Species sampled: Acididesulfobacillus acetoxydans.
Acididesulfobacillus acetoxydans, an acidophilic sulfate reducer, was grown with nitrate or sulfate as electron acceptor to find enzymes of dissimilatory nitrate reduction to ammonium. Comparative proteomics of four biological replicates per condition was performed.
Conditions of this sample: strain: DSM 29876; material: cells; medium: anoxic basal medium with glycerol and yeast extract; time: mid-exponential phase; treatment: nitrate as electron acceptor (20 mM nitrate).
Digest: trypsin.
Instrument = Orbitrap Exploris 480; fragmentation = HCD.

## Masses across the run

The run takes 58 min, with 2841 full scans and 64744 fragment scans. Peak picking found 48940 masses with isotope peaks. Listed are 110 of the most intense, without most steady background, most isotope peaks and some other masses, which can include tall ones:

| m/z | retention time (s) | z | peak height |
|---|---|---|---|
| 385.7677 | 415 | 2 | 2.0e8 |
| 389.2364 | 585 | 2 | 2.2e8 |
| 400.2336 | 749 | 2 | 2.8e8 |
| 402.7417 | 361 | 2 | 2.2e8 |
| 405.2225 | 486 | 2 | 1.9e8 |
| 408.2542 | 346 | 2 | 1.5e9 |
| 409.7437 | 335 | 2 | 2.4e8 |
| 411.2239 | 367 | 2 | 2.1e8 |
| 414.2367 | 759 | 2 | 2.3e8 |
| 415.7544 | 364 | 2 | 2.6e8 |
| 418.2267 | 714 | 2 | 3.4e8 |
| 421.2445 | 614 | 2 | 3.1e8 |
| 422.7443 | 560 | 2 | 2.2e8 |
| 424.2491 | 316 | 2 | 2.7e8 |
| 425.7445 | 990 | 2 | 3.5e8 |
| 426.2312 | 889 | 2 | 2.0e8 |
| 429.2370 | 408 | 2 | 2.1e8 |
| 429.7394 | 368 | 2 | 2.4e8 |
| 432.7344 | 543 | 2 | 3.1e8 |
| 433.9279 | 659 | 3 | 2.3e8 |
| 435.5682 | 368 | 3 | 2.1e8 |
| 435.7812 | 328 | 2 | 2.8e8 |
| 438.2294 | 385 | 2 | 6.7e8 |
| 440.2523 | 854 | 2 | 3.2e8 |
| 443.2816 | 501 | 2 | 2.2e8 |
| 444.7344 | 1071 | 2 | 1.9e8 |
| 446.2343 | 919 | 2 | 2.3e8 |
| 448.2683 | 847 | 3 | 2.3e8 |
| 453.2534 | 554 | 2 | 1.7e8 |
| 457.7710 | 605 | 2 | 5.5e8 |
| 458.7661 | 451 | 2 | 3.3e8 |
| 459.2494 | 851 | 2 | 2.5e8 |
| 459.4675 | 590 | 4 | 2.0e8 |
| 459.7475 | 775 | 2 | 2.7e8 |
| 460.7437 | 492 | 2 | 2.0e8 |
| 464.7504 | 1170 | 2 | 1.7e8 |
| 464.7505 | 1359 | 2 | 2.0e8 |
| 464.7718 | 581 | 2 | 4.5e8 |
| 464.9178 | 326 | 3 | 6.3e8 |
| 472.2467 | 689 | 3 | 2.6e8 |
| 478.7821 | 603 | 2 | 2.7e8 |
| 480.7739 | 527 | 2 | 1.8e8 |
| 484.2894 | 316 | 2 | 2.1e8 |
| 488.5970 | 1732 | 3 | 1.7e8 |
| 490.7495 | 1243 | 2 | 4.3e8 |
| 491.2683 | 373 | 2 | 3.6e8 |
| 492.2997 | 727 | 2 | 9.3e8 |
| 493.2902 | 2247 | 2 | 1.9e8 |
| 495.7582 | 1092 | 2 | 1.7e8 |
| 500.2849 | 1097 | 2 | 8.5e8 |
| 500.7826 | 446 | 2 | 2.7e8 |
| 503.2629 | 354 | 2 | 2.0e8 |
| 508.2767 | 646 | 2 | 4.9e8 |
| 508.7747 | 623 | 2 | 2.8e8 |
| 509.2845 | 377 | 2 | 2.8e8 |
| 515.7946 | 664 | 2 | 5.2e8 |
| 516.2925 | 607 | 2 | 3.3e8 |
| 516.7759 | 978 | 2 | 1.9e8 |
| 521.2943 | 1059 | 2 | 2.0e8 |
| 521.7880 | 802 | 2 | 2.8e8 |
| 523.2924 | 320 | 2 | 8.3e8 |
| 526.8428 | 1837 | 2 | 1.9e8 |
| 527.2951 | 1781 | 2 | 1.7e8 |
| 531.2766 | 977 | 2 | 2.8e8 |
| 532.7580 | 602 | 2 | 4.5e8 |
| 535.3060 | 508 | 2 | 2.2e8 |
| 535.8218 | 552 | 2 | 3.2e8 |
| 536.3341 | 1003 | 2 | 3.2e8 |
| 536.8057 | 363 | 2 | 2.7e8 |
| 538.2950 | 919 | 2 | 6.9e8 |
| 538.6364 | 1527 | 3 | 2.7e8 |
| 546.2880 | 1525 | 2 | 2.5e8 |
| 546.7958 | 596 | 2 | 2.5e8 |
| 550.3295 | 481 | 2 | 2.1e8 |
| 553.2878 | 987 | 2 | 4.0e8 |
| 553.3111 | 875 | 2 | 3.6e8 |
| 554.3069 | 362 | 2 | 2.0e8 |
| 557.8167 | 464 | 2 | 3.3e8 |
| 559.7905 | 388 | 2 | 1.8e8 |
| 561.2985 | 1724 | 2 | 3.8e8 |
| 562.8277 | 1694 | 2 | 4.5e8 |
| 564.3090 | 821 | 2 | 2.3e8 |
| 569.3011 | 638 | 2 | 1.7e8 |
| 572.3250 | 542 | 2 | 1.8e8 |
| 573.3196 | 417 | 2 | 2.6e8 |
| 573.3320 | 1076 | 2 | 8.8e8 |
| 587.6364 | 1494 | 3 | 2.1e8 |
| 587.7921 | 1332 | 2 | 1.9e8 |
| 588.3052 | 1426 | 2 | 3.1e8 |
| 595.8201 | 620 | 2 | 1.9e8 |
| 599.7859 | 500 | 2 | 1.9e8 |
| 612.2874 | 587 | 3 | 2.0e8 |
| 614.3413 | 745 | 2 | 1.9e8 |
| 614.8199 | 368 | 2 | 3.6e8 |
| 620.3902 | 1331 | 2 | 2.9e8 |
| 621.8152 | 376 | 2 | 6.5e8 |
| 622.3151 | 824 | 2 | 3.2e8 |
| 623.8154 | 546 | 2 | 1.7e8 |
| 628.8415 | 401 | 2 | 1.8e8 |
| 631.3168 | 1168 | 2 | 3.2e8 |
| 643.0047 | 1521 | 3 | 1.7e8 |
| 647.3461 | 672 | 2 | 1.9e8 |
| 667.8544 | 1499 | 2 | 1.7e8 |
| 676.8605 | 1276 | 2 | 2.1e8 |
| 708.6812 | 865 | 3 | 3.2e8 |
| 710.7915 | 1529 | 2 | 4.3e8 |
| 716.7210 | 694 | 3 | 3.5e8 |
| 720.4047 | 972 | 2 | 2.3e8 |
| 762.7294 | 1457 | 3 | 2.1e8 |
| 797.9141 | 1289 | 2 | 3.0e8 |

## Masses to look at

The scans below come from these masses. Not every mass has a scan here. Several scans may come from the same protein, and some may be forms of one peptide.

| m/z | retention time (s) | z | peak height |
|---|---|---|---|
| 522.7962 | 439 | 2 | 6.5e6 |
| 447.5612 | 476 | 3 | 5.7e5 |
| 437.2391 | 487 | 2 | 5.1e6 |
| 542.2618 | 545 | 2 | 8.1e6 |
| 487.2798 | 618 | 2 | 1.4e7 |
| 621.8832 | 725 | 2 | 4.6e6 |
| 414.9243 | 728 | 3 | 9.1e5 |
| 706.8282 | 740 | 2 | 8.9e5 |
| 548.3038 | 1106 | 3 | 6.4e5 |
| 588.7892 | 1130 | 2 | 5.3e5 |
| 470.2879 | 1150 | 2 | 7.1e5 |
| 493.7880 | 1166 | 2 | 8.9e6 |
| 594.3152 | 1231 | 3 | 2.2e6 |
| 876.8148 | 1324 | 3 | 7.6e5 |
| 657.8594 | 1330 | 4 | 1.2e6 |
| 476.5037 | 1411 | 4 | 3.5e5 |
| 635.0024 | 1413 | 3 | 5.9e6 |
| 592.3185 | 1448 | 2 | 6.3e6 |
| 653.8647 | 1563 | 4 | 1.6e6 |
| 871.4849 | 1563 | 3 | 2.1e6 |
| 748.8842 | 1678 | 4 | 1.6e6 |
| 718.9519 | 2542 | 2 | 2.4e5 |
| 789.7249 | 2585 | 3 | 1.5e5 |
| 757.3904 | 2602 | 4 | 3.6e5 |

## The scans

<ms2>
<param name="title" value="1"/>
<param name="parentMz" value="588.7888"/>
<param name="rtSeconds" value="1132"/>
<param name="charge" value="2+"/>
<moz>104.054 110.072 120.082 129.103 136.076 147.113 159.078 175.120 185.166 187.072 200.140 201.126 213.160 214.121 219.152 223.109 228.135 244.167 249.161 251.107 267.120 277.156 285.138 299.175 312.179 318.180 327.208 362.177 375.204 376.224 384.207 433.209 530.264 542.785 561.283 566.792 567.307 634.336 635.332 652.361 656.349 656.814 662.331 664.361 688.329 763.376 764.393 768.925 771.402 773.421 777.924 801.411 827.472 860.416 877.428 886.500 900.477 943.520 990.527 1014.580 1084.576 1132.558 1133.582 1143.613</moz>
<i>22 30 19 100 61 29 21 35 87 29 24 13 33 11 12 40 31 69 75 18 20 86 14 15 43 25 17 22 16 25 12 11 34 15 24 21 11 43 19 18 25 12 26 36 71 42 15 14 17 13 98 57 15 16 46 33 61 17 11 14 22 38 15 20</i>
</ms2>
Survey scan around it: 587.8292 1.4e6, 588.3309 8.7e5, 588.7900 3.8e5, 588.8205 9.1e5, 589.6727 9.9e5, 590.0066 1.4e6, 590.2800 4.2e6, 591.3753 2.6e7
Peptide: GELNTTWAER
Assignment confidence: 90%
Assignments: 175.120 y1; 375.204 y3; 561.283 y4; 662.331 y5; 763.376 y6; 877.428 y7; 990.527 y8; 187.072 b2; 159.078 a2

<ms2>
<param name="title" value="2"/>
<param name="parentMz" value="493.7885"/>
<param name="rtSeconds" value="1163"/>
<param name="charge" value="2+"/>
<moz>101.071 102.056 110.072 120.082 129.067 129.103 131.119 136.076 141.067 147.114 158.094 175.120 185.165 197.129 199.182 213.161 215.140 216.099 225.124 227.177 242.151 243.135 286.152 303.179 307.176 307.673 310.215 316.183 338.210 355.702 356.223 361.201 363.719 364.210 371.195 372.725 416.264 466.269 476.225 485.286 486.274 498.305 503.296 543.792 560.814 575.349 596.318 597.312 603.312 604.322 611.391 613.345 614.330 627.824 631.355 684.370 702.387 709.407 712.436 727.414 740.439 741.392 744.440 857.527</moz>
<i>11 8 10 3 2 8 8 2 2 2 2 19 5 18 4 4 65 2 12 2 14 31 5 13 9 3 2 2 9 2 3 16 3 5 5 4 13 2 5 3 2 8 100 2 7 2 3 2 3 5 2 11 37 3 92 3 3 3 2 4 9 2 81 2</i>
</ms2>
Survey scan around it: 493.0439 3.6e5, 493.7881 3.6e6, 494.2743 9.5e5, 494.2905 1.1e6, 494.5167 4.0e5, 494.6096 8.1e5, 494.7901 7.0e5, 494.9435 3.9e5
Peptide: ELLQSLQR
Assignment confidence: 99%
Assignments: 175.120 y1; 303.179 y2; 416.264 y3; 503.296 y4; 631.355 y5; 316.183 y5(2+); 744.440 y6; 372.725 y6(2+); 857.527 y7; 243.135 b2; 356.223 b3; 158.094 y1-17; 286.152 y2-17; 485.286 y4-18; 486.274 y4-17; 613.345 y5-18; 614.330 y5-17; 307.176 y5-18(2+); 727.414 y6-17; 363.719 y6-18(2+); 364.210 y6-17(2+); 225.124 b2-18; 338.210 b3-18; 466.269 b4-18; 102.056 a1; 215.140 a2; 199.182 LL-28 internal; 216.099 QS internal; 227.177 LL internal; 242.151 LQ internal; 101.071 immonium Q

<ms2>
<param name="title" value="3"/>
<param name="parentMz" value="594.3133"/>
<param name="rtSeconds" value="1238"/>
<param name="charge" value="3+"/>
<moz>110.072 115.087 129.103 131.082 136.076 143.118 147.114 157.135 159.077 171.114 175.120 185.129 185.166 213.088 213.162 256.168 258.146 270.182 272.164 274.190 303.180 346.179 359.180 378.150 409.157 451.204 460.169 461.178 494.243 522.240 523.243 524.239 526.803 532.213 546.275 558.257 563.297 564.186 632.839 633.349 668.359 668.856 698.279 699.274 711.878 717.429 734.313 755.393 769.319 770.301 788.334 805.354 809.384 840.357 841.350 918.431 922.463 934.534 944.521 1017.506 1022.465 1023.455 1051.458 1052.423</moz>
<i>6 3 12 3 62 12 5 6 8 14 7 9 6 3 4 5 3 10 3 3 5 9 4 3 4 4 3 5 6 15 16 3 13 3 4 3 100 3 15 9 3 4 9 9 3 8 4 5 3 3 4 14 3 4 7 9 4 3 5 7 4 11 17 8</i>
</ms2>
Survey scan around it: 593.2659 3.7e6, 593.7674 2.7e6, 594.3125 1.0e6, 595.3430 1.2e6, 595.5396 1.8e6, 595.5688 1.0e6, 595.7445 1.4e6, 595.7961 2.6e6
Peptide: TGLSSAPDPTHPFVVQK
Assignment confidence: 90%
Assignments: 147.114 y1; 717.429 y6; 526.803 y9(2+); 632.839 y11(2+); 668.359 y12(2+); 711.878 y13(2+); 755.393 y14(2+); 159.077 b2; 272.164 b3; 129.103 y1-18; 258.146 y2-17; 131.082 a2; 110.072 immonium H; 668.856 y12(2+) 13C

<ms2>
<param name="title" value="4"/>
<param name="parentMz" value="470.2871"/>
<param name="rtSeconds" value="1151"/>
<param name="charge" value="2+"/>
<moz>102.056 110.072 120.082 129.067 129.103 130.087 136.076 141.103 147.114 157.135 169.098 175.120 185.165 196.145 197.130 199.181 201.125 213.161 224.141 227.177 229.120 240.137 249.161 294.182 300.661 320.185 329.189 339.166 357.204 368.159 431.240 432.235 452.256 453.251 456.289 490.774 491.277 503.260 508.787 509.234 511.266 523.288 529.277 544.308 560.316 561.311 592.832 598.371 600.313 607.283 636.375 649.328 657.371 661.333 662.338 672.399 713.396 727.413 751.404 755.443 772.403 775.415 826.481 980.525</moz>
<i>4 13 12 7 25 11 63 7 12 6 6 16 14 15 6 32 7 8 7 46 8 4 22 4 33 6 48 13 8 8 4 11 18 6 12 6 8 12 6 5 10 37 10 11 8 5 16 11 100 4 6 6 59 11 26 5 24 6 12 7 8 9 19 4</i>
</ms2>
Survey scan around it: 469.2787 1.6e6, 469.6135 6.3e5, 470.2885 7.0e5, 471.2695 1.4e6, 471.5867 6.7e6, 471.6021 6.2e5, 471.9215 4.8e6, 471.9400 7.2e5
Peptide: LLLPAAGER
Assignment confidence: 99%
Assignments: 175.120 y1; 503.260 y5; 600.313 y6; 300.661 y6(2+); 713.396 y7; 357.204 y7(2+); 826.481 y8; 227.177 b2; 199.181 a2; 240.137 PAA internal; 102.056 immonium E

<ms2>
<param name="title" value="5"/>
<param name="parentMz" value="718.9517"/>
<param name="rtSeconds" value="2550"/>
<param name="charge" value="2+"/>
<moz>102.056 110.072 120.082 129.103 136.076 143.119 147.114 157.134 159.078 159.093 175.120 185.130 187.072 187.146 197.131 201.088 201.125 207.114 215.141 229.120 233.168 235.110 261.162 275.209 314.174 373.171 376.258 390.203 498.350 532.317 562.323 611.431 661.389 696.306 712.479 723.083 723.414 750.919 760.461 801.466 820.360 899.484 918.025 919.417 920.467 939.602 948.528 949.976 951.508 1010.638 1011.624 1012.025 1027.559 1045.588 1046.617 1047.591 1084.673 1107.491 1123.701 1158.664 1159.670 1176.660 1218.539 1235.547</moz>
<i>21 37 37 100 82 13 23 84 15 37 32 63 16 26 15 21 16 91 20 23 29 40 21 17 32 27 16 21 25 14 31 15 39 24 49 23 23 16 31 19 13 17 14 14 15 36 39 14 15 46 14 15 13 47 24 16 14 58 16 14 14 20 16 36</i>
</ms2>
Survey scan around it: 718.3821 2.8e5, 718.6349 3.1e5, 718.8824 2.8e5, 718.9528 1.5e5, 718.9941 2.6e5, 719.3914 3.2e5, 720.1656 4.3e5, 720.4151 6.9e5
Peptide: ALEIANITLPILR
Assignment confidence: 99%
Assignments: 175.120 y1; 498.350 y4; 611.431 y5; 712.479 y6; 939.602 y8; 1010.638 y9; 185.130 b2; 314.174 b3; 157.134 a2; 102.056 immonium E
Probably mixed in: IAWEEAEHASKFAELLGEVVVADTKK, 4+, precursor 718.38. Ions: 147.114 y1; 275.209 y2; 376.258 y3; 562.323 y5; 661.389 y6; 760.461 y7

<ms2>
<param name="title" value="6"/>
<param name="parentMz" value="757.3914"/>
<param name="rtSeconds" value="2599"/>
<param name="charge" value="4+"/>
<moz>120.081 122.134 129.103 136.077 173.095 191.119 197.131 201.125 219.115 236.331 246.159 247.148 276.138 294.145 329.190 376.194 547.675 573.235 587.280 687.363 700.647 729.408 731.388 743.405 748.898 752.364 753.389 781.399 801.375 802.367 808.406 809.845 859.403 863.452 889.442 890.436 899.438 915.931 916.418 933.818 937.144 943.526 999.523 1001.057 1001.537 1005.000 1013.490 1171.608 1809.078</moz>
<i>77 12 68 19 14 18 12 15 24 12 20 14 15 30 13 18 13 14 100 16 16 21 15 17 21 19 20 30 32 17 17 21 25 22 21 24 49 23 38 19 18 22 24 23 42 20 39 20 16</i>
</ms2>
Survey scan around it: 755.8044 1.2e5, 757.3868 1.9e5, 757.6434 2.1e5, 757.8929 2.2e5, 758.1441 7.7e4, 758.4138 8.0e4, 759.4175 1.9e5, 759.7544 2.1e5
Peptide: FAGEPKDDEANIDKLLKLLDDVPDEAR
Assignment confidence: 90%
Assignments: 246.159 y2; 587.280 y5; 294.145 y5(2+); 801.375 y7; 916.418 y8; 219.115 b2; 276.138 b3; 999.523 b18(2+); 191.119 a2; 120.081 immonium F

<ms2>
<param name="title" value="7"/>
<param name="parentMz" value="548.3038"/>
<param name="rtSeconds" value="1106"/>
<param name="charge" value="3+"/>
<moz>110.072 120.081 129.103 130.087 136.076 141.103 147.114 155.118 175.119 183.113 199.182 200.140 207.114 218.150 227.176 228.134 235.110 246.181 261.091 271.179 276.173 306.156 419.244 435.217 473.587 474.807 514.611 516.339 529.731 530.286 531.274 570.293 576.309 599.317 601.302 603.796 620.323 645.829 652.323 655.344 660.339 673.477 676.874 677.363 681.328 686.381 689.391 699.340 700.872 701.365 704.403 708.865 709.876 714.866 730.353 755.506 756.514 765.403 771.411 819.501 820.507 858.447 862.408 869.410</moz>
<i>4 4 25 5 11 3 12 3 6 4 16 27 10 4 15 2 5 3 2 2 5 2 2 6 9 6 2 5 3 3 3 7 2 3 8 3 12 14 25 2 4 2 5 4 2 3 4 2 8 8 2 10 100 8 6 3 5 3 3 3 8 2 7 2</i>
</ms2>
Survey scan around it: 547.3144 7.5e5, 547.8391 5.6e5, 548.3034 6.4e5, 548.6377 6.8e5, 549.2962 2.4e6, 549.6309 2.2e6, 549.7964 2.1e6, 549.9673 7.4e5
Against scan 4, this peptide measures about 703.33 Da heavier. The peaks in common include that scan's b2. Shifted by that mass, divided by the ion's charge: that scan's y6(2+) to 652.323 (y12(2+) here), y7(2+) to 708.865 (y13(2+) here).
Peptide: LLLPAAGEREEM(+15.99)AVK
Assignment confidence: 90%
Assignments: 147.114 y1; 246.181 y2; 603.796 y11(2+); 652.323 y12(2+); 435.217 y12(3+); 708.865 y13(2+); 765.403 y14(2+); 227.176 b2; 129.103 y1-18; 130.087 y1-17; 620.323 y12-64(2+); 199.182 a2

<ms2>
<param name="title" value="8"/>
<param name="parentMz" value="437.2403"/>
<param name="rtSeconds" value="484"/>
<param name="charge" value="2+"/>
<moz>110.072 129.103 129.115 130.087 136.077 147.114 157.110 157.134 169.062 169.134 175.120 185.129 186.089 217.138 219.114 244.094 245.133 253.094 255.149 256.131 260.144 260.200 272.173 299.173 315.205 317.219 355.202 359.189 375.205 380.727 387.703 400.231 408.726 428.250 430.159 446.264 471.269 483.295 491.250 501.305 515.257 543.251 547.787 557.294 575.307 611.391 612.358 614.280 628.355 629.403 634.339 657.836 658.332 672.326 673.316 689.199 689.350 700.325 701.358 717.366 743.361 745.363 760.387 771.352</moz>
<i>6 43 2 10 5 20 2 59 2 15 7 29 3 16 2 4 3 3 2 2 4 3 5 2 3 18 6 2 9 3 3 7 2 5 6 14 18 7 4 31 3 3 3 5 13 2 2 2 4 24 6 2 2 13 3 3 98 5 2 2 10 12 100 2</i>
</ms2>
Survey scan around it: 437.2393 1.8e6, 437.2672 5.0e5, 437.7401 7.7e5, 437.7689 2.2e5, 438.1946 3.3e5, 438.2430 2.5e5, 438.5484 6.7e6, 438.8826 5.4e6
Peptide: LANEEGLK
Assignment confidence: 99%
Assignments: 147.114 y1; 260.200 y2; 317.219 y3; 446.264 y4; 575.307 y5; 689.350 y6; 760.387 y7; 185.129 b2; 299.173 b3; 614.280 b6; 129.103 y1-18; 130.087 y1-17; 428.250 y4-18; 557.294 y5-18; 672.326 y6-17; 743.361 y7-17; 157.134 a2; 186.089 AN internal; 244.094 NE internal; 430.159 NEEG internal

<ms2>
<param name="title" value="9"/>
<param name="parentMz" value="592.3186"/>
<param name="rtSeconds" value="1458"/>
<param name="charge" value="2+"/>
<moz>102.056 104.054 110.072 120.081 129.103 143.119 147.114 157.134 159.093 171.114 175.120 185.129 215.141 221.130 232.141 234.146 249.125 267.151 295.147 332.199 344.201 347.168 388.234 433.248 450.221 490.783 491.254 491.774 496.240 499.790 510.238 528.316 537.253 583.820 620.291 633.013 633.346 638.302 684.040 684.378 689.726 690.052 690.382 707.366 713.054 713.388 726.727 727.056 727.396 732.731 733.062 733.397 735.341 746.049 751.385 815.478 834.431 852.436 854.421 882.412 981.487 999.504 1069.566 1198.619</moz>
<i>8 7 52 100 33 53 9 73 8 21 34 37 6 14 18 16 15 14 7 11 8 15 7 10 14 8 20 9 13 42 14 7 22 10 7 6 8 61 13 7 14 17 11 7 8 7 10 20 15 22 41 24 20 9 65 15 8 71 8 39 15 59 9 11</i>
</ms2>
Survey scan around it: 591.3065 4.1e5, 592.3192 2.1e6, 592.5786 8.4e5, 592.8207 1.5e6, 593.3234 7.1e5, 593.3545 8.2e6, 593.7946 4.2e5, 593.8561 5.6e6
Peptide: ALFTLTSSESK
Assignment confidence: 99%
Assignments: 147.114 y1; 234.146 y2; 450.221 y4; 537.253 y5; 638.302 y6; 751.385 y7; 852.436 y8; 999.504 y9; 185.129 b2; 332.199 b3; 433.248 b4; 129.103 y1-18; 620.291 y6-18; 834.431 y8-18; 981.487 y9-18; 491.254 y9-18(2+); 528.316 b5-18; 157.134 a2; 215.141 TL internal; 221.130 FT-28 internal; 249.125 FT internal; 102.056 immonium E; 120.081 immonium F

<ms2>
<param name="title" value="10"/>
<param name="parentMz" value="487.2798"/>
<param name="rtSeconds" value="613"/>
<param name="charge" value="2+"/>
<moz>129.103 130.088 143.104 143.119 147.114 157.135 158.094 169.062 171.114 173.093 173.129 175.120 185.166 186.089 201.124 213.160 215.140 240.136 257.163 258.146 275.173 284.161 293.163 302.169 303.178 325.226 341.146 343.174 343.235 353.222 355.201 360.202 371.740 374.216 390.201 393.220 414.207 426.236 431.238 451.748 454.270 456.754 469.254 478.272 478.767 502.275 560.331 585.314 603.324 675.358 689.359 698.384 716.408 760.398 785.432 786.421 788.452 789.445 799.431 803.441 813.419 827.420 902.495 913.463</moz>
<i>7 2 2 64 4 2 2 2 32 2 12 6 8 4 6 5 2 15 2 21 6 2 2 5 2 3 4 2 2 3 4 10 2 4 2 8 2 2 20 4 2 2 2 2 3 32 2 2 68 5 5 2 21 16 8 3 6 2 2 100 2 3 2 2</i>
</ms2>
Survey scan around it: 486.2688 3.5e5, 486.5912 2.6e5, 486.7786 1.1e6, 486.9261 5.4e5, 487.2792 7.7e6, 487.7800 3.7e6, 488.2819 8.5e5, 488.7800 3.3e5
Peptide: AVSLTAAGQR
Assignment confidence: 99%
Assignments: 175.120 y1; 303.178 y2; 360.202 y3; 431.238 y4; 502.275 y5; 603.324 y6; 302.169 y6(2+); 716.408 y7; 803.441 y8; 171.114 b2; 258.146 b3; 799.431 b9; 158.094 y1-17; 343.174 y3-17; 414.207 y4-17; 585.314 y6-18; 293.163 y6-18(2+); 785.432 y8-18; 786.421 y8-17; 393.220 y8-18(2+); 240.136 b3-18; 353.222 b4-18; 454.270 b5-18; 143.119 a2; 478.272 p-18(2+); 478.767 p-17(2+); 173.093 TA internal; 173.129 SL-28 internal; 186.089 GQ internal; 201.124 SL internal; 215.140 LT internal

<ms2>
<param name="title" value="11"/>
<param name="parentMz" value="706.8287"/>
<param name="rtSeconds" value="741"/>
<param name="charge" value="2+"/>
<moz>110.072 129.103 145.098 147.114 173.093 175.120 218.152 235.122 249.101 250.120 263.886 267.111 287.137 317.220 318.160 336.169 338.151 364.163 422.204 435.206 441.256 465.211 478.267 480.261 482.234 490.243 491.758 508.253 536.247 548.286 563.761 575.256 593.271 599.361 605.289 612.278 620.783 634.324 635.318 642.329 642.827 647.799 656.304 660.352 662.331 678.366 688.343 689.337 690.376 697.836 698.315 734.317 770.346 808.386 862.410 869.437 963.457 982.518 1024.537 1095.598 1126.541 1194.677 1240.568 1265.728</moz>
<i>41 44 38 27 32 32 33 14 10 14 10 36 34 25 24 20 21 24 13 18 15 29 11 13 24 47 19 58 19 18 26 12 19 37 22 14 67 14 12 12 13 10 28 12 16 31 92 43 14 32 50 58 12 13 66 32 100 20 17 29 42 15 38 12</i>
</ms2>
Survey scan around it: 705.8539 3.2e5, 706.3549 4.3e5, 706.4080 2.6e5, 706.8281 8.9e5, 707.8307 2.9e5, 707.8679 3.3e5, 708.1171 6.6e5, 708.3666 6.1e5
Peptide: TANYTKEDWER
Assignment confidence: 99%
Assignments: 175.120 y1; 490.243 y3; 734.317 y5; 862.410 y6; 963.457 y7; 482.234 y7(2+); 563.761 y8(2+); 1240.568 y9; 620.783 y9(2+); 656.304 y10(2+); 173.093 b2; 287.137 b3; 808.386 b7; 612.278 y9-17(2+); 647.799 y10-17(2+); 145.098 a2; 698.315 p-17(2+)

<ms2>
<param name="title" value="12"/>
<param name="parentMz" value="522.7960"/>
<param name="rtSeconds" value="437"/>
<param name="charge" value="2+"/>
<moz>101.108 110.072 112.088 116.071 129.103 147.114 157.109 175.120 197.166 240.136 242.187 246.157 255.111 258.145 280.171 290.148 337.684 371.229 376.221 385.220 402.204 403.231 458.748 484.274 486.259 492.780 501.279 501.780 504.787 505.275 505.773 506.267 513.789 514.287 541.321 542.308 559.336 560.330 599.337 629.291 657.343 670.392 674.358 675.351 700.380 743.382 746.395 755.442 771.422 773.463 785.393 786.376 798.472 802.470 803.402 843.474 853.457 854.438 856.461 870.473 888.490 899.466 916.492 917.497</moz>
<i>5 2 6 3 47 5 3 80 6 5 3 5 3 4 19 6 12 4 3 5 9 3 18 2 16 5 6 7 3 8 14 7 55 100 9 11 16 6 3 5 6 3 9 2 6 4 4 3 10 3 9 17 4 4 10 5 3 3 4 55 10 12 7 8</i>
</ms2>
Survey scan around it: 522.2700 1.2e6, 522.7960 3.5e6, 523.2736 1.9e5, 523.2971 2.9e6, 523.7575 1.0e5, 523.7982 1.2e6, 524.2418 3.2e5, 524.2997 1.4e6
Peptide: KLEDLRDR
Assignment confidence: 99%
Assignments: 175.120 y1; 290.148 y2; 559.336 y4; 280.171 y4(2+); 674.358 y5; 337.684 y5(2+); 803.402 y6; 402.204 y6(2+); 916.492 y7; 458.748 y7(2+); 242.187 b2; 371.229 b3; 486.259 b4; 599.337 b5; 755.442 b6; 870.473 b7; 157.109 y1-18; 541.321 y4-18; 542.308 y4-17; 657.343 y5-17; 785.393 y6-18; 786.376 y6-17; 899.466 y7-17; 853.457 b7-17; 101.108 a1; 513.789 p-18(2+); 514.287 p-17(2+); 385.220 DLR internal; 112.088 immonium R-17

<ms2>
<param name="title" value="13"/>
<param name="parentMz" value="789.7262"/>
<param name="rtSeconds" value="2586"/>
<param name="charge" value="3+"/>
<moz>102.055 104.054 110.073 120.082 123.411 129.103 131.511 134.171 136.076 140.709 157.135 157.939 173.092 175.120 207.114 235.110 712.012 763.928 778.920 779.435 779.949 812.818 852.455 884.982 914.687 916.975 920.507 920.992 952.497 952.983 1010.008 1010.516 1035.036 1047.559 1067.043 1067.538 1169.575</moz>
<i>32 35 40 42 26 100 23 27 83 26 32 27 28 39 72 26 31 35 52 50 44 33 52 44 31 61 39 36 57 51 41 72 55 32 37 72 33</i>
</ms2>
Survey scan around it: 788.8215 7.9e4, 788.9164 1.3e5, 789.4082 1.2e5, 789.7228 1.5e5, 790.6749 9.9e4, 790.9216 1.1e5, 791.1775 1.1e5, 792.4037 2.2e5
Peptide: AYNDAEM(+15.99)WEGIESLLGQIRR
Assignment confidence: 90%
Assignments: 175.120 y1; 852.455 y14(2+); 916.975 y15(2+); 952.497 y16(2+); 1010.008 y17(2+); 1067.043 y18(2+); 235.110 b2; 884.982 y15-64(2+); 1035.036 y18-64(2+); 207.114 a2; 102.055 immonium E; 104.054 immonium M; 136.076 immonium Y; 1010.516 y17(2+) 13C; 1067.538 y18(2+) 13C

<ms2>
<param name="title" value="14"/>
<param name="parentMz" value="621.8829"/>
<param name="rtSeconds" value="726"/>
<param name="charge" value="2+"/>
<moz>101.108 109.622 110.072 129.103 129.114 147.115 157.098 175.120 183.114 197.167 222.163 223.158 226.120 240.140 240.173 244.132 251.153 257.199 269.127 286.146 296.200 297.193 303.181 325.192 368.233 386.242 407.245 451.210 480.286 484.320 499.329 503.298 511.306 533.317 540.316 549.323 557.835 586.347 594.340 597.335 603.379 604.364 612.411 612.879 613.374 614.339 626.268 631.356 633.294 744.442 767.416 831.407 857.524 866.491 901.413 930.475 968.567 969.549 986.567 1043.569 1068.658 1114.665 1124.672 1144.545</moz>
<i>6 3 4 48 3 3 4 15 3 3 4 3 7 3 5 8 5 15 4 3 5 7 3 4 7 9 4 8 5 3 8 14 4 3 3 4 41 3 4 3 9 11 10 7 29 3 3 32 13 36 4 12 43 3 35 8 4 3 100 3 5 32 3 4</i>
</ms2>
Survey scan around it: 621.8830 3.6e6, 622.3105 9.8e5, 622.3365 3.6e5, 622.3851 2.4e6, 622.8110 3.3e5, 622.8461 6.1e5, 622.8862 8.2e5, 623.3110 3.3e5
Against scan 2, this peptide measures about 256.19 Da heavier. The peaks in common include that scan's y1, y2, y4, y5, y6 and y7. Moved by the same mass: that scan's b2 to 499.329 (b4 here), b3 to 612.411 (b5 here).
Peptide: KKELLQSLQR
Assignment confidence: 99%
Assignments: 175.120 y1; 303.181 y2; 503.298 y4; 631.356 y5; 744.442 y6; 857.524 y7; 986.567 y8; 1114.665 y9; 557.835 y9(2+); 257.199 b2; 386.242 b3; 499.329 b4; 612.411 b5; 1068.658 b9; 968.567 y8-18; 969.549 y8-17; 549.323 y9-17(2+); 240.173 b2-17; 368.233 b3-18; 101.108 a1; 612.879 p-18(2+); 613.374 p-17(2+); 484.320 KELL internal; 129.114 immonium R
Probably mixed in: VTIVSM(+15.99)GPPQAK, 2+, precursor 622.34. Ions: 147.115 y1; 540.316 y5; 597.335 y6; 831.407 y8; 930.475 y9

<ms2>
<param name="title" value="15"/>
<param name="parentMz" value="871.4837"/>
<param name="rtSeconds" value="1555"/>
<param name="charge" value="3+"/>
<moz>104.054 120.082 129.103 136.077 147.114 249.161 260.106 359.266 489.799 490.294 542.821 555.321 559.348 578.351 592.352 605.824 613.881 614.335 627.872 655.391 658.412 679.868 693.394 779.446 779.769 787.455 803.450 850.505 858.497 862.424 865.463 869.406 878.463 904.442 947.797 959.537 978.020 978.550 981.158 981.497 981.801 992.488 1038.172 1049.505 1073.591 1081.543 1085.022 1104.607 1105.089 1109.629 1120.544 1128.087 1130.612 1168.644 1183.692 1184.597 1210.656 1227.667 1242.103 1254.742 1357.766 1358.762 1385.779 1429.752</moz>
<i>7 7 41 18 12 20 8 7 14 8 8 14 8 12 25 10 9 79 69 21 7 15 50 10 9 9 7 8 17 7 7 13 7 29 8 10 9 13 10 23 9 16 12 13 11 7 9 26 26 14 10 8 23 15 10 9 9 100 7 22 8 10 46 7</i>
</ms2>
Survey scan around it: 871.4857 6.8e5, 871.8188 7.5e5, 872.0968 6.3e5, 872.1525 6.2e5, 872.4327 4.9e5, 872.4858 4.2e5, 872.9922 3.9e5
Peptide: YLKGQGRPLAVAMPGNTAEVAEIVK
Assignment confidence: 99%
Assignments: 147.114 y1; 359.266 y3; 559.348 y5; 658.412 y6; 787.455 y7; 858.497 y8; 959.537 y9; 1073.591 y10; 1130.612 y11; 1227.667 y12; 614.335 y12(2+); 679.868 y13(2+); 1429.752 y14; 1104.607 y22(2+); 1168.644 y23(2+); 803.450 b7; 542.821 b10(2+); 1183.692 b11; 592.352 b11(2+); 1254.742 b12; 627.872 b12(2+); 1385.779 b13; 693.394 b13(2+); 978.020 b19(2+); 129.103 y1-18; 1210.656 y12-17; 605.824 y12-17(2+); 249.161 a2; 104.054 immonium M; 136.077 immonium Y

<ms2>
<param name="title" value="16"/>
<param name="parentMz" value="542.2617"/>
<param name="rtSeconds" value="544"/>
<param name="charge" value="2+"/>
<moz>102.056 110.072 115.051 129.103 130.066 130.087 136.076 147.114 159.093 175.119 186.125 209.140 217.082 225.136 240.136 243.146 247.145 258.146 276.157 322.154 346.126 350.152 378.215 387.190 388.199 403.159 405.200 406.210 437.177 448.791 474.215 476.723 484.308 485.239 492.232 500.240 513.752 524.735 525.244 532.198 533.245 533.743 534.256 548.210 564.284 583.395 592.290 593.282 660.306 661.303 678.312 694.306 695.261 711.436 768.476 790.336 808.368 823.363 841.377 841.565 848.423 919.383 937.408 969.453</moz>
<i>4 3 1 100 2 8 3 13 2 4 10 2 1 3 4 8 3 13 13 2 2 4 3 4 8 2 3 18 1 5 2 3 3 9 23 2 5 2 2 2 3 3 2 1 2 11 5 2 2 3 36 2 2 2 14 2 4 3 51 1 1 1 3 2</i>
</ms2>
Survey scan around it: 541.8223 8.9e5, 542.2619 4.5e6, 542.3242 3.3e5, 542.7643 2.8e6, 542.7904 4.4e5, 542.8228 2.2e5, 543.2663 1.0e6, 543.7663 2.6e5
Peptide: GGKYWSEEK
Assignment confidence: 99%
Assignments: 147.114 y1; 276.157 y2; 405.200 y3; 492.232 y4; 678.312 y5; 841.377 y6; 485.239 y7(2+); 513.752 y8(2+); 115.051 b2; 243.146 b3; 406.210 b4; 592.290 b5; 808.368 b7; 937.408 b8; 129.103 y1-18; 130.087 y1-17; 258.146 y2-18; 387.190 y3-18; 660.306 y5-18; 823.363 y6-18; 476.723 y7-17(2+); 225.136 b3-18; 388.199 b4-18; 378.215 a4; 533.743 p-17(2+); 186.125 GK internal; 217.082 SE internal; 322.154 YW-28 internal; 346.126 SEE internal; 350.152 YW internal; 102.056 immonium E; 136.076 immonium Y; 159.093 immonium W

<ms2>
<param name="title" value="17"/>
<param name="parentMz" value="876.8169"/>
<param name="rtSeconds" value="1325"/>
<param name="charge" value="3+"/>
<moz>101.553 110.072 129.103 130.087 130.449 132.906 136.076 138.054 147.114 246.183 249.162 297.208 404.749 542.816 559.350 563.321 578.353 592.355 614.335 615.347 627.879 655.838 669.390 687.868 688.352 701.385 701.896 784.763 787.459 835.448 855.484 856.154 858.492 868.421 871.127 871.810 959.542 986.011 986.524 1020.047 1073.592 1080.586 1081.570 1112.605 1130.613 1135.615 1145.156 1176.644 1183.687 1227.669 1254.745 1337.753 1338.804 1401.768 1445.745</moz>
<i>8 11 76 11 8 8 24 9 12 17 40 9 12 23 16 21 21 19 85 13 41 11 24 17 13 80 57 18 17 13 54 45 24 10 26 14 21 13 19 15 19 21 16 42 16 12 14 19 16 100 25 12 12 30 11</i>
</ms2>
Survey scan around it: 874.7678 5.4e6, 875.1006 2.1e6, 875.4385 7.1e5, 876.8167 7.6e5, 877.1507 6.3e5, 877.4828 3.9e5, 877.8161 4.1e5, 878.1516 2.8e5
Against scan 15, the neutral mass is about 16.00 Da heavier. Recurring here: scan 15's y5, y7, y8, y9, y10, y11, y12 and y12(2+). Moved by the same mass, divided by the ion's charge: scan 15's b13 to 1401.768, b13(2+) to 701.385, b19(2+) to 986.011, y14 to 1445.745, y22(2+) to 1112.605.
Peptide: YLKGQGRPLAVAM(+15.99)PGNTAEVAEIVK
Assignment confidence: 99%
Assignments: 147.114 y1; 246.183 y2; 559.350 y5; 787.459 y7; 858.492 y8; 959.542 y9; 1073.592 y10; 1130.613 y11; 1227.669 y12; 614.335 y12(2+); 1445.745 y14; 1020.047 y20(2+); 1112.605 y22(2+); 1176.644 y23(2+); 784.763 y23(3+); 542.816 b10(2+); 1183.687 b11; 592.355 b11(2+); 1254.745 b12; 627.879 b12(2+); 1401.768 b13; 701.385 b13(2+); 835.448 b16(2+); 986.011 b19(2+); 129.103 y1-18; 130.087 y1-17; 249.162 a2; 855.484 p-64(3+); 871.127 p-17(3+); 136.076 immonium Y

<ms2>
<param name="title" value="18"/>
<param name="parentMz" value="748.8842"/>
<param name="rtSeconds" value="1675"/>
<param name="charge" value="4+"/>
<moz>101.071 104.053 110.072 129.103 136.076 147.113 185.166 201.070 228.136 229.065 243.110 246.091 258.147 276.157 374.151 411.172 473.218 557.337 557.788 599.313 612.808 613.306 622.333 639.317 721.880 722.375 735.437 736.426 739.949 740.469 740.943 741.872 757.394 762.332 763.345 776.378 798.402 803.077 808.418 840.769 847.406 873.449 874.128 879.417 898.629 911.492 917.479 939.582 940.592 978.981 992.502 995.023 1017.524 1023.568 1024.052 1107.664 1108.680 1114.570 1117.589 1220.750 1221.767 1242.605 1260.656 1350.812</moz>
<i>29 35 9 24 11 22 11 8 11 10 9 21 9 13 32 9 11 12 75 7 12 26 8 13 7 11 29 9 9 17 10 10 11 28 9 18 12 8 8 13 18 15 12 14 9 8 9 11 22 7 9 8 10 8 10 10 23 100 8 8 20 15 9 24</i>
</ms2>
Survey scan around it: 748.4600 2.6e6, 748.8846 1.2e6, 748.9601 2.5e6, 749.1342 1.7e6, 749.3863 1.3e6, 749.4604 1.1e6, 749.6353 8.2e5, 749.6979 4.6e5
Peptide: MNQVLEIDHANLTATVQPGLAHTEFSR
Assignment confidence: 99%
Assignments: 639.317 y5; 776.378 y6; 847.406 y7; 1017.524 y9; 1114.570 y10; 557.788 y10(2+); 1242.605 y11; 721.880 y13(2+); 757.394 y14(2+); 722.375 y20(3+); 803.077 y22(3+); 1260.656 y23(2+); 840.769 y23(3+); 246.091 b2; 374.151 b3; 473.218 b4; 612.808 y11-18(2+); 613.306 y11-17(2+); 229.065 b2-17; 228.136 QV internal; 243.110 NQ internal; 101.071 immonium Q; 104.053 immonium M; 110.072 immonium H

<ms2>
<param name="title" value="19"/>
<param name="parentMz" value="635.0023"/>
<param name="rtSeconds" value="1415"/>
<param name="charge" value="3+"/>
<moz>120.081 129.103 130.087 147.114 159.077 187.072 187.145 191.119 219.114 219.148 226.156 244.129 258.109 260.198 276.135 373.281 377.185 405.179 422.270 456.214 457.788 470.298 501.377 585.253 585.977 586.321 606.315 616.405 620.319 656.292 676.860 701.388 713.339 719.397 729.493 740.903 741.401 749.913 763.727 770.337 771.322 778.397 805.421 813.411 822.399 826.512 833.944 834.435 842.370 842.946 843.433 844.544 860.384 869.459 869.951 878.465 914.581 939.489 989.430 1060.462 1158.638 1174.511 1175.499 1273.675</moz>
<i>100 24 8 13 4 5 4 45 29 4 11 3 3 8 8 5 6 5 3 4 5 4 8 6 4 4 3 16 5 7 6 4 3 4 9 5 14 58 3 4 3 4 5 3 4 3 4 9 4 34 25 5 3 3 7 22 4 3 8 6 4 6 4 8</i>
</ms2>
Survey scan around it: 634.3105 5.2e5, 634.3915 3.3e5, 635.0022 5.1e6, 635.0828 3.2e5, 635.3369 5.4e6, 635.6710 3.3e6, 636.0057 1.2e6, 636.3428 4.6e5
Peptide: FAGEPKDDEANIDKLLK
Assignment confidence: 99%
Assignments: 147.114 y1; 260.198 y2; 373.281 y3; 187.145 y3(2+); 501.377 y4; 616.405 y5; 729.493 y6; 422.270 y7(2+); 914.581 y8; 457.788 y8(2+); 1158.638 y10; 1273.675 y11; 701.388 y12(2+); 749.913 y13(2+); 842.946 y15(2+); 878.465 y16(2+); 585.977 y16(3+); 219.114 b2; 276.135 b3; 405.179 b4; 860.384 b8; 989.430 b9; 1060.462 b10; 1174.511 b11; 822.399 b15(2+); 129.103 y1-18; 130.087 y1-17; 826.512 y7-17; 740.903 y13-18(2+); 741.401 y13-17(2+); 805.421 y14-18(2+); 833.944 y15-18(2+); 834.435 y15-17(2+); 869.459 y16-18(2+); 842.370 b8-18; 869.951 b16-18(2+); 191.119 a2; 377.185 a4; 159.077 GE-28 internal; 187.072 GE internal; 226.156 PK internal; 244.129 KD internal; 258.109 AGE internal; 456.214 PKDD internal; 470.298 IDKL internal; 585.253 PKDDE internal; 656.292 PKDDEA internal; 120.081 immonium F

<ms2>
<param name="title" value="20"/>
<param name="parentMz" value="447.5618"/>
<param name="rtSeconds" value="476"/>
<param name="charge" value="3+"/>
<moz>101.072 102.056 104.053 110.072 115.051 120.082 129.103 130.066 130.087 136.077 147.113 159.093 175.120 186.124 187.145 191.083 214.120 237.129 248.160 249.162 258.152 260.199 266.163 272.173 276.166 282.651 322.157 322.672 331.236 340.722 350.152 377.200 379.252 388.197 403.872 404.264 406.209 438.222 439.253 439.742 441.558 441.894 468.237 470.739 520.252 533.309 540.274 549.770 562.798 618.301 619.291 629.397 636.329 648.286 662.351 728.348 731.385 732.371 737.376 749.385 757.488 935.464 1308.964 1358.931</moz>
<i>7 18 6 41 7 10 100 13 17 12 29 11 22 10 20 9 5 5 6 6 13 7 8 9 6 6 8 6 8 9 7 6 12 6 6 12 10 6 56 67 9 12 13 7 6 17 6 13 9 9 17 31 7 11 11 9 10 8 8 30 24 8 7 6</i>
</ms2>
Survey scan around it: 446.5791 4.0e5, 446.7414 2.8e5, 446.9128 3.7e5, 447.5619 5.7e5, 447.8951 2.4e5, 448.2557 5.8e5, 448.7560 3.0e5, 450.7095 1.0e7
Relative to scan 16, the neutral mass is about 257.15 Da heavier. The peaks in common include that scan's b2 and b4. Shifted by that mass: that scan's y1 to 404.264 (y3 here), y2 to 533.309 (y4 here), y3 to 662.351 (y5 here), y4 to 749.385 (y6 here), y5 to 935.464 (y7 here).
Peptide: GGKYWSEEKTR
Assignment confidence: 99%
Assignments: 175.120 y1; 276.166 y2; 404.264 y3; 533.309 y4; 662.351 y5; 749.385 y6; 935.464 y7; 468.237 y7(2+); 549.770 y8(2+); 115.051 b2; 406.209 b4; 258.152 y4-18(2+); 322.672 y5-18(2+); 731.385 y6-18; 388.197 b4-18; 441.558 p-18(3+); 102.056 immonium E; 136.077 immonium Y; 159.093 immonium W; 441.894 p-18(3+) 13C

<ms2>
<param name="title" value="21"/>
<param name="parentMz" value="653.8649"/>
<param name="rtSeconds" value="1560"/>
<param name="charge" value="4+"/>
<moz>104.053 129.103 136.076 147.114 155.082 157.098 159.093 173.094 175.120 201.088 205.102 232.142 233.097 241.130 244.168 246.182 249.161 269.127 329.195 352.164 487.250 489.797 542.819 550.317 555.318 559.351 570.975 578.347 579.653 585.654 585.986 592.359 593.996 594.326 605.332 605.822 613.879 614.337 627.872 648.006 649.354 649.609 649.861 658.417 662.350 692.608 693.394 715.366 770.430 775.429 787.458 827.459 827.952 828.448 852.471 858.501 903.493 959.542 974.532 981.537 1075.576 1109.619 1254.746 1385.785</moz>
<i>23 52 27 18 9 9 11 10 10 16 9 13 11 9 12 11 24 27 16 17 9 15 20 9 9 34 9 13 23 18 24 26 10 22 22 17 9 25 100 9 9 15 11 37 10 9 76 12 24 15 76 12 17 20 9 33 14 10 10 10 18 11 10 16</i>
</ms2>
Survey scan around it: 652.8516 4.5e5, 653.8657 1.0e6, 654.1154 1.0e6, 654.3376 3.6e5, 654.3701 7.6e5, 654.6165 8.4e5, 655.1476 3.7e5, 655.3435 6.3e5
The same neutral mass as scan 15, in a different charge state and at about the same time. Recurring here: that scan's b13(2+), y1, y5, y6, y7, y8, y9 and y12(2+).
Peptide: YLKGQGRPLAVAMPGNTAEVAEIVK
Assignment confidence: 99%
Assignments: 147.114 y1; 246.182 y2; 559.351 y5; 658.417 y6; 787.458 y7; 858.501 y8; 959.542 y9; 614.337 y12(2+); 715.366 y14(2+); 542.819 b10(2+); 592.359 b11(2+); 1254.746 b12; 627.872 b12(2+); 1385.785 b13; 693.394 b13(2+); 770.430 b15(2+); 827.459 b16(2+); 585.654 b17(3+); 129.103 y1-18; 605.332 y12-18(2+); 605.822 y12-17(2+); 974.532 y19-18(2+); 249.161 a2; 649.354 p-18(4+); 649.609 p-17(4+); 155.082 PG internal; 173.094 TA internal; 201.088 AE internal; 269.127 PGN internal; 104.053 immonium M; 136.076 immonium Y; 585.986 b17(3+) 13C; 649.861 p-17(4+) 13C

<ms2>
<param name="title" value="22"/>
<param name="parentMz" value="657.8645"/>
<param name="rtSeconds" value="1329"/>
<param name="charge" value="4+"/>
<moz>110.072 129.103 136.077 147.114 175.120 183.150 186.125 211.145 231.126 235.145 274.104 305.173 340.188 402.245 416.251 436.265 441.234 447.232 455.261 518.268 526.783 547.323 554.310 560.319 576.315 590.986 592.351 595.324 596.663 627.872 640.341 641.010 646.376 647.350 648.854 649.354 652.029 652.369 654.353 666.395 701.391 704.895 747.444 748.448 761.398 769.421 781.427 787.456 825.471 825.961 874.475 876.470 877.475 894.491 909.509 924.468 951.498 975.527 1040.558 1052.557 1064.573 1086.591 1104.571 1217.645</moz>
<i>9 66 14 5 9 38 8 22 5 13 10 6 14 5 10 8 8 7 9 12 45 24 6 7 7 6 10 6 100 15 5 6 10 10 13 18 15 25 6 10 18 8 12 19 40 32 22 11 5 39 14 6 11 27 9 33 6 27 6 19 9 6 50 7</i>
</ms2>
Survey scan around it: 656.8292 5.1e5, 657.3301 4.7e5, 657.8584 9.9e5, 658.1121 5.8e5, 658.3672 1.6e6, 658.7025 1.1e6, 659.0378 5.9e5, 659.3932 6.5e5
The same neutral mass as scan 17, in a different charge state and at about the same time. Shared peaks include scan 17's b11(2+), b12(2+), b13(2+), y1 and y7.
Peptide: YLKGQGRPLAVAM(+15.99)PGNTAEVAEIVK
Assignment confidence: 90%
Assignments: 147.114 y1; 787.456 y7; 647.350 b6; 592.351 b11(2+); 627.872 b12(2+); 701.391 b13(2+); 590.986 b17(3+); 129.103 y1-18; 769.421 b15-18(2+); 136.077 immonium Y
Probably mixed in: GKHIEVTDALKDYVTKR, 3+, precursor 658.37. Ions: 175.120 y1; 186.125 b2; 436.265 b4; 666.395 y5; 781.427 y6; 951.498 b9; 1064.573 b10

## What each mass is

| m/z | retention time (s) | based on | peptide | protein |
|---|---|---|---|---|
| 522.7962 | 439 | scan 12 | KLEDLRDR | CRISPR-associated protein APE2256 (A0A8S0WQR9) |
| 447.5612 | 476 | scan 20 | GGKYWSEEKTR | CRISPR-associated protein APE2256 (A0A8S0WQR9) |
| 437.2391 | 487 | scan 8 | LANEEGLK | CO dehydrogenase flavoprotein-like, FAD-binding, subdomain 2 (A0A8S0VVH4) |
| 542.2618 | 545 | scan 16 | GGKYWSEEK | CRISPR-associated protein APE2256 (A0A8S0WQR9) |
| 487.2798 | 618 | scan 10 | AVSLTAAGQR | P-loop containing nucleoside triphosphate hydrolase (A0A8S0X605) |
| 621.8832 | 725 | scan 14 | KKELLQSLQR | CRISPR-associated protein APE2256 (A0A8S0WQR9) |
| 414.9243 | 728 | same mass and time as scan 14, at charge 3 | KKELLQSLQR | CRISPR-associated protein APE2256 (A0A8S0WQR9) |
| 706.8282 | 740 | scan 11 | TANYTKEDWER | DNA-binding domain protein (A0A8S0VWX9) |
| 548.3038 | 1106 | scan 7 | LLLPAAGEREEM(+15.99)AVK | CO dehydrogenase flavoprotein-like, FAD-binding, subdomain 2 (A0A8S0VVH4) |
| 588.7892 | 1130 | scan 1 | GELNTTWAER | CO dehydrogenase flavoprotein-like, FAD-binding, subdomain 2 (A0A8S0VVH4) |
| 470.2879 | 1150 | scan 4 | LLLPAAGER | CO dehydrogenase flavoprotein-like, FAD-binding, subdomain 2 (A0A8S0VVH4) |
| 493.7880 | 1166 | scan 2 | ELLQSLQR | CRISPR-associated protein APE2256 (A0A8S0WQR9) |
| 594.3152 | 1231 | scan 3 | TGLSSAPDPTHPFVVQK | Uncharacterized protein (A0A8S0WPB7) |
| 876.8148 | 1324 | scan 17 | YLKGQGRPLAVAM(+15.99)PGNTAEVAEIVK | CO dehydrogenase flavoprotein-like, FAD-binding, subdomain 2 (A0A8S0VVH4) |
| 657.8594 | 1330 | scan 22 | YLKGQGRPLAVAM(+15.99)PGNTAEVAEIVK | CO dehydrogenase flavoprotein-like, FAD-binding, subdomain 2 (A0A8S0VVH4) |
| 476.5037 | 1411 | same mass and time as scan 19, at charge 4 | FAGEPKDDEANIDKLLK | dITP/XTP pyrophosphatase (A0A8S0XUJ2) |
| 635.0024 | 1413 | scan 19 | FAGEPKDDEANIDKLLK | dITP/XTP pyrophosphatase (A0A8S0XUJ2) |
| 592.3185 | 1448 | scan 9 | ALFTLTSSESK | Uncharacterized protein (A0A8S0WPB7) |
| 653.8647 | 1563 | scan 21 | YLKGQGRPLAVAMPGNTAEVAEIVK | CO dehydrogenase flavoprotein-like, FAD-binding, subdomain 2 (A0A8S0VVH4) |
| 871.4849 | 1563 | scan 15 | YLKGQGRPLAVAMPGNTAEVAEIVK | CO dehydrogenase flavoprotein-like, FAD-binding, subdomain 2 (A0A8S0VVH4) |
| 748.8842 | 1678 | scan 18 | MNQVLEIDHANLTATVQPGLAHTEFSR | CO dehydrogenase flavoprotein-like, FAD-binding, subdomain 2 (A0A8S0VVH4) |
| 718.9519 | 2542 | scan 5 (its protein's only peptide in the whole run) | ALEIANITLPILR | histidine kinase (A0A8S0WFX3) (rests on one peptide) |
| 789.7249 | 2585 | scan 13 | AYNDAEM(+15.99)WEGIESLLGQIRR | CO dehydrogenase flavoprotein-like, FAD-binding, subdomain 2 (A0A8S0VVH4) |
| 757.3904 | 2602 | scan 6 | FAGEPKDDEANIDKLLKLLDDVPDEAR | dITP/XTP pyrophosphatase (A0A8S0XUJ2) |

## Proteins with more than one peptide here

- Scans 1, 4, 7, 8, 13, 15, 17, 18, 21 and 22: 7 peptides of CO dehydrogenase flavoprotein-like, FAD-binding, subdomain 2 (DEACI_0106, A0A8S0VVH4). These scans cover residues 28-60, 84-110, 311-320, 362-376 and 400-419 of its 433 residues.
- Scans 2, 12, 14, 16 and 20: 5 peptides of CRISPR-associated protein APE2256 (DEACI_0431, A0A8S0WQR9). These scans cover residues 279-299 and 303-310 of its 394 residues.
- Scans 3 and 9: 2 peptides of Uncharacterized protein (DEACI_2483, A0A8S0WPB7). These scans cover residues 3-13 and 71-87 of its 250 residues.
- Scans 6 and 19: 2 peptides of dITP/XTP pyrophosphatase (DEACI_0113, A0A8S0XUJ2). These scans cover residues 91-117 of its 205 residues.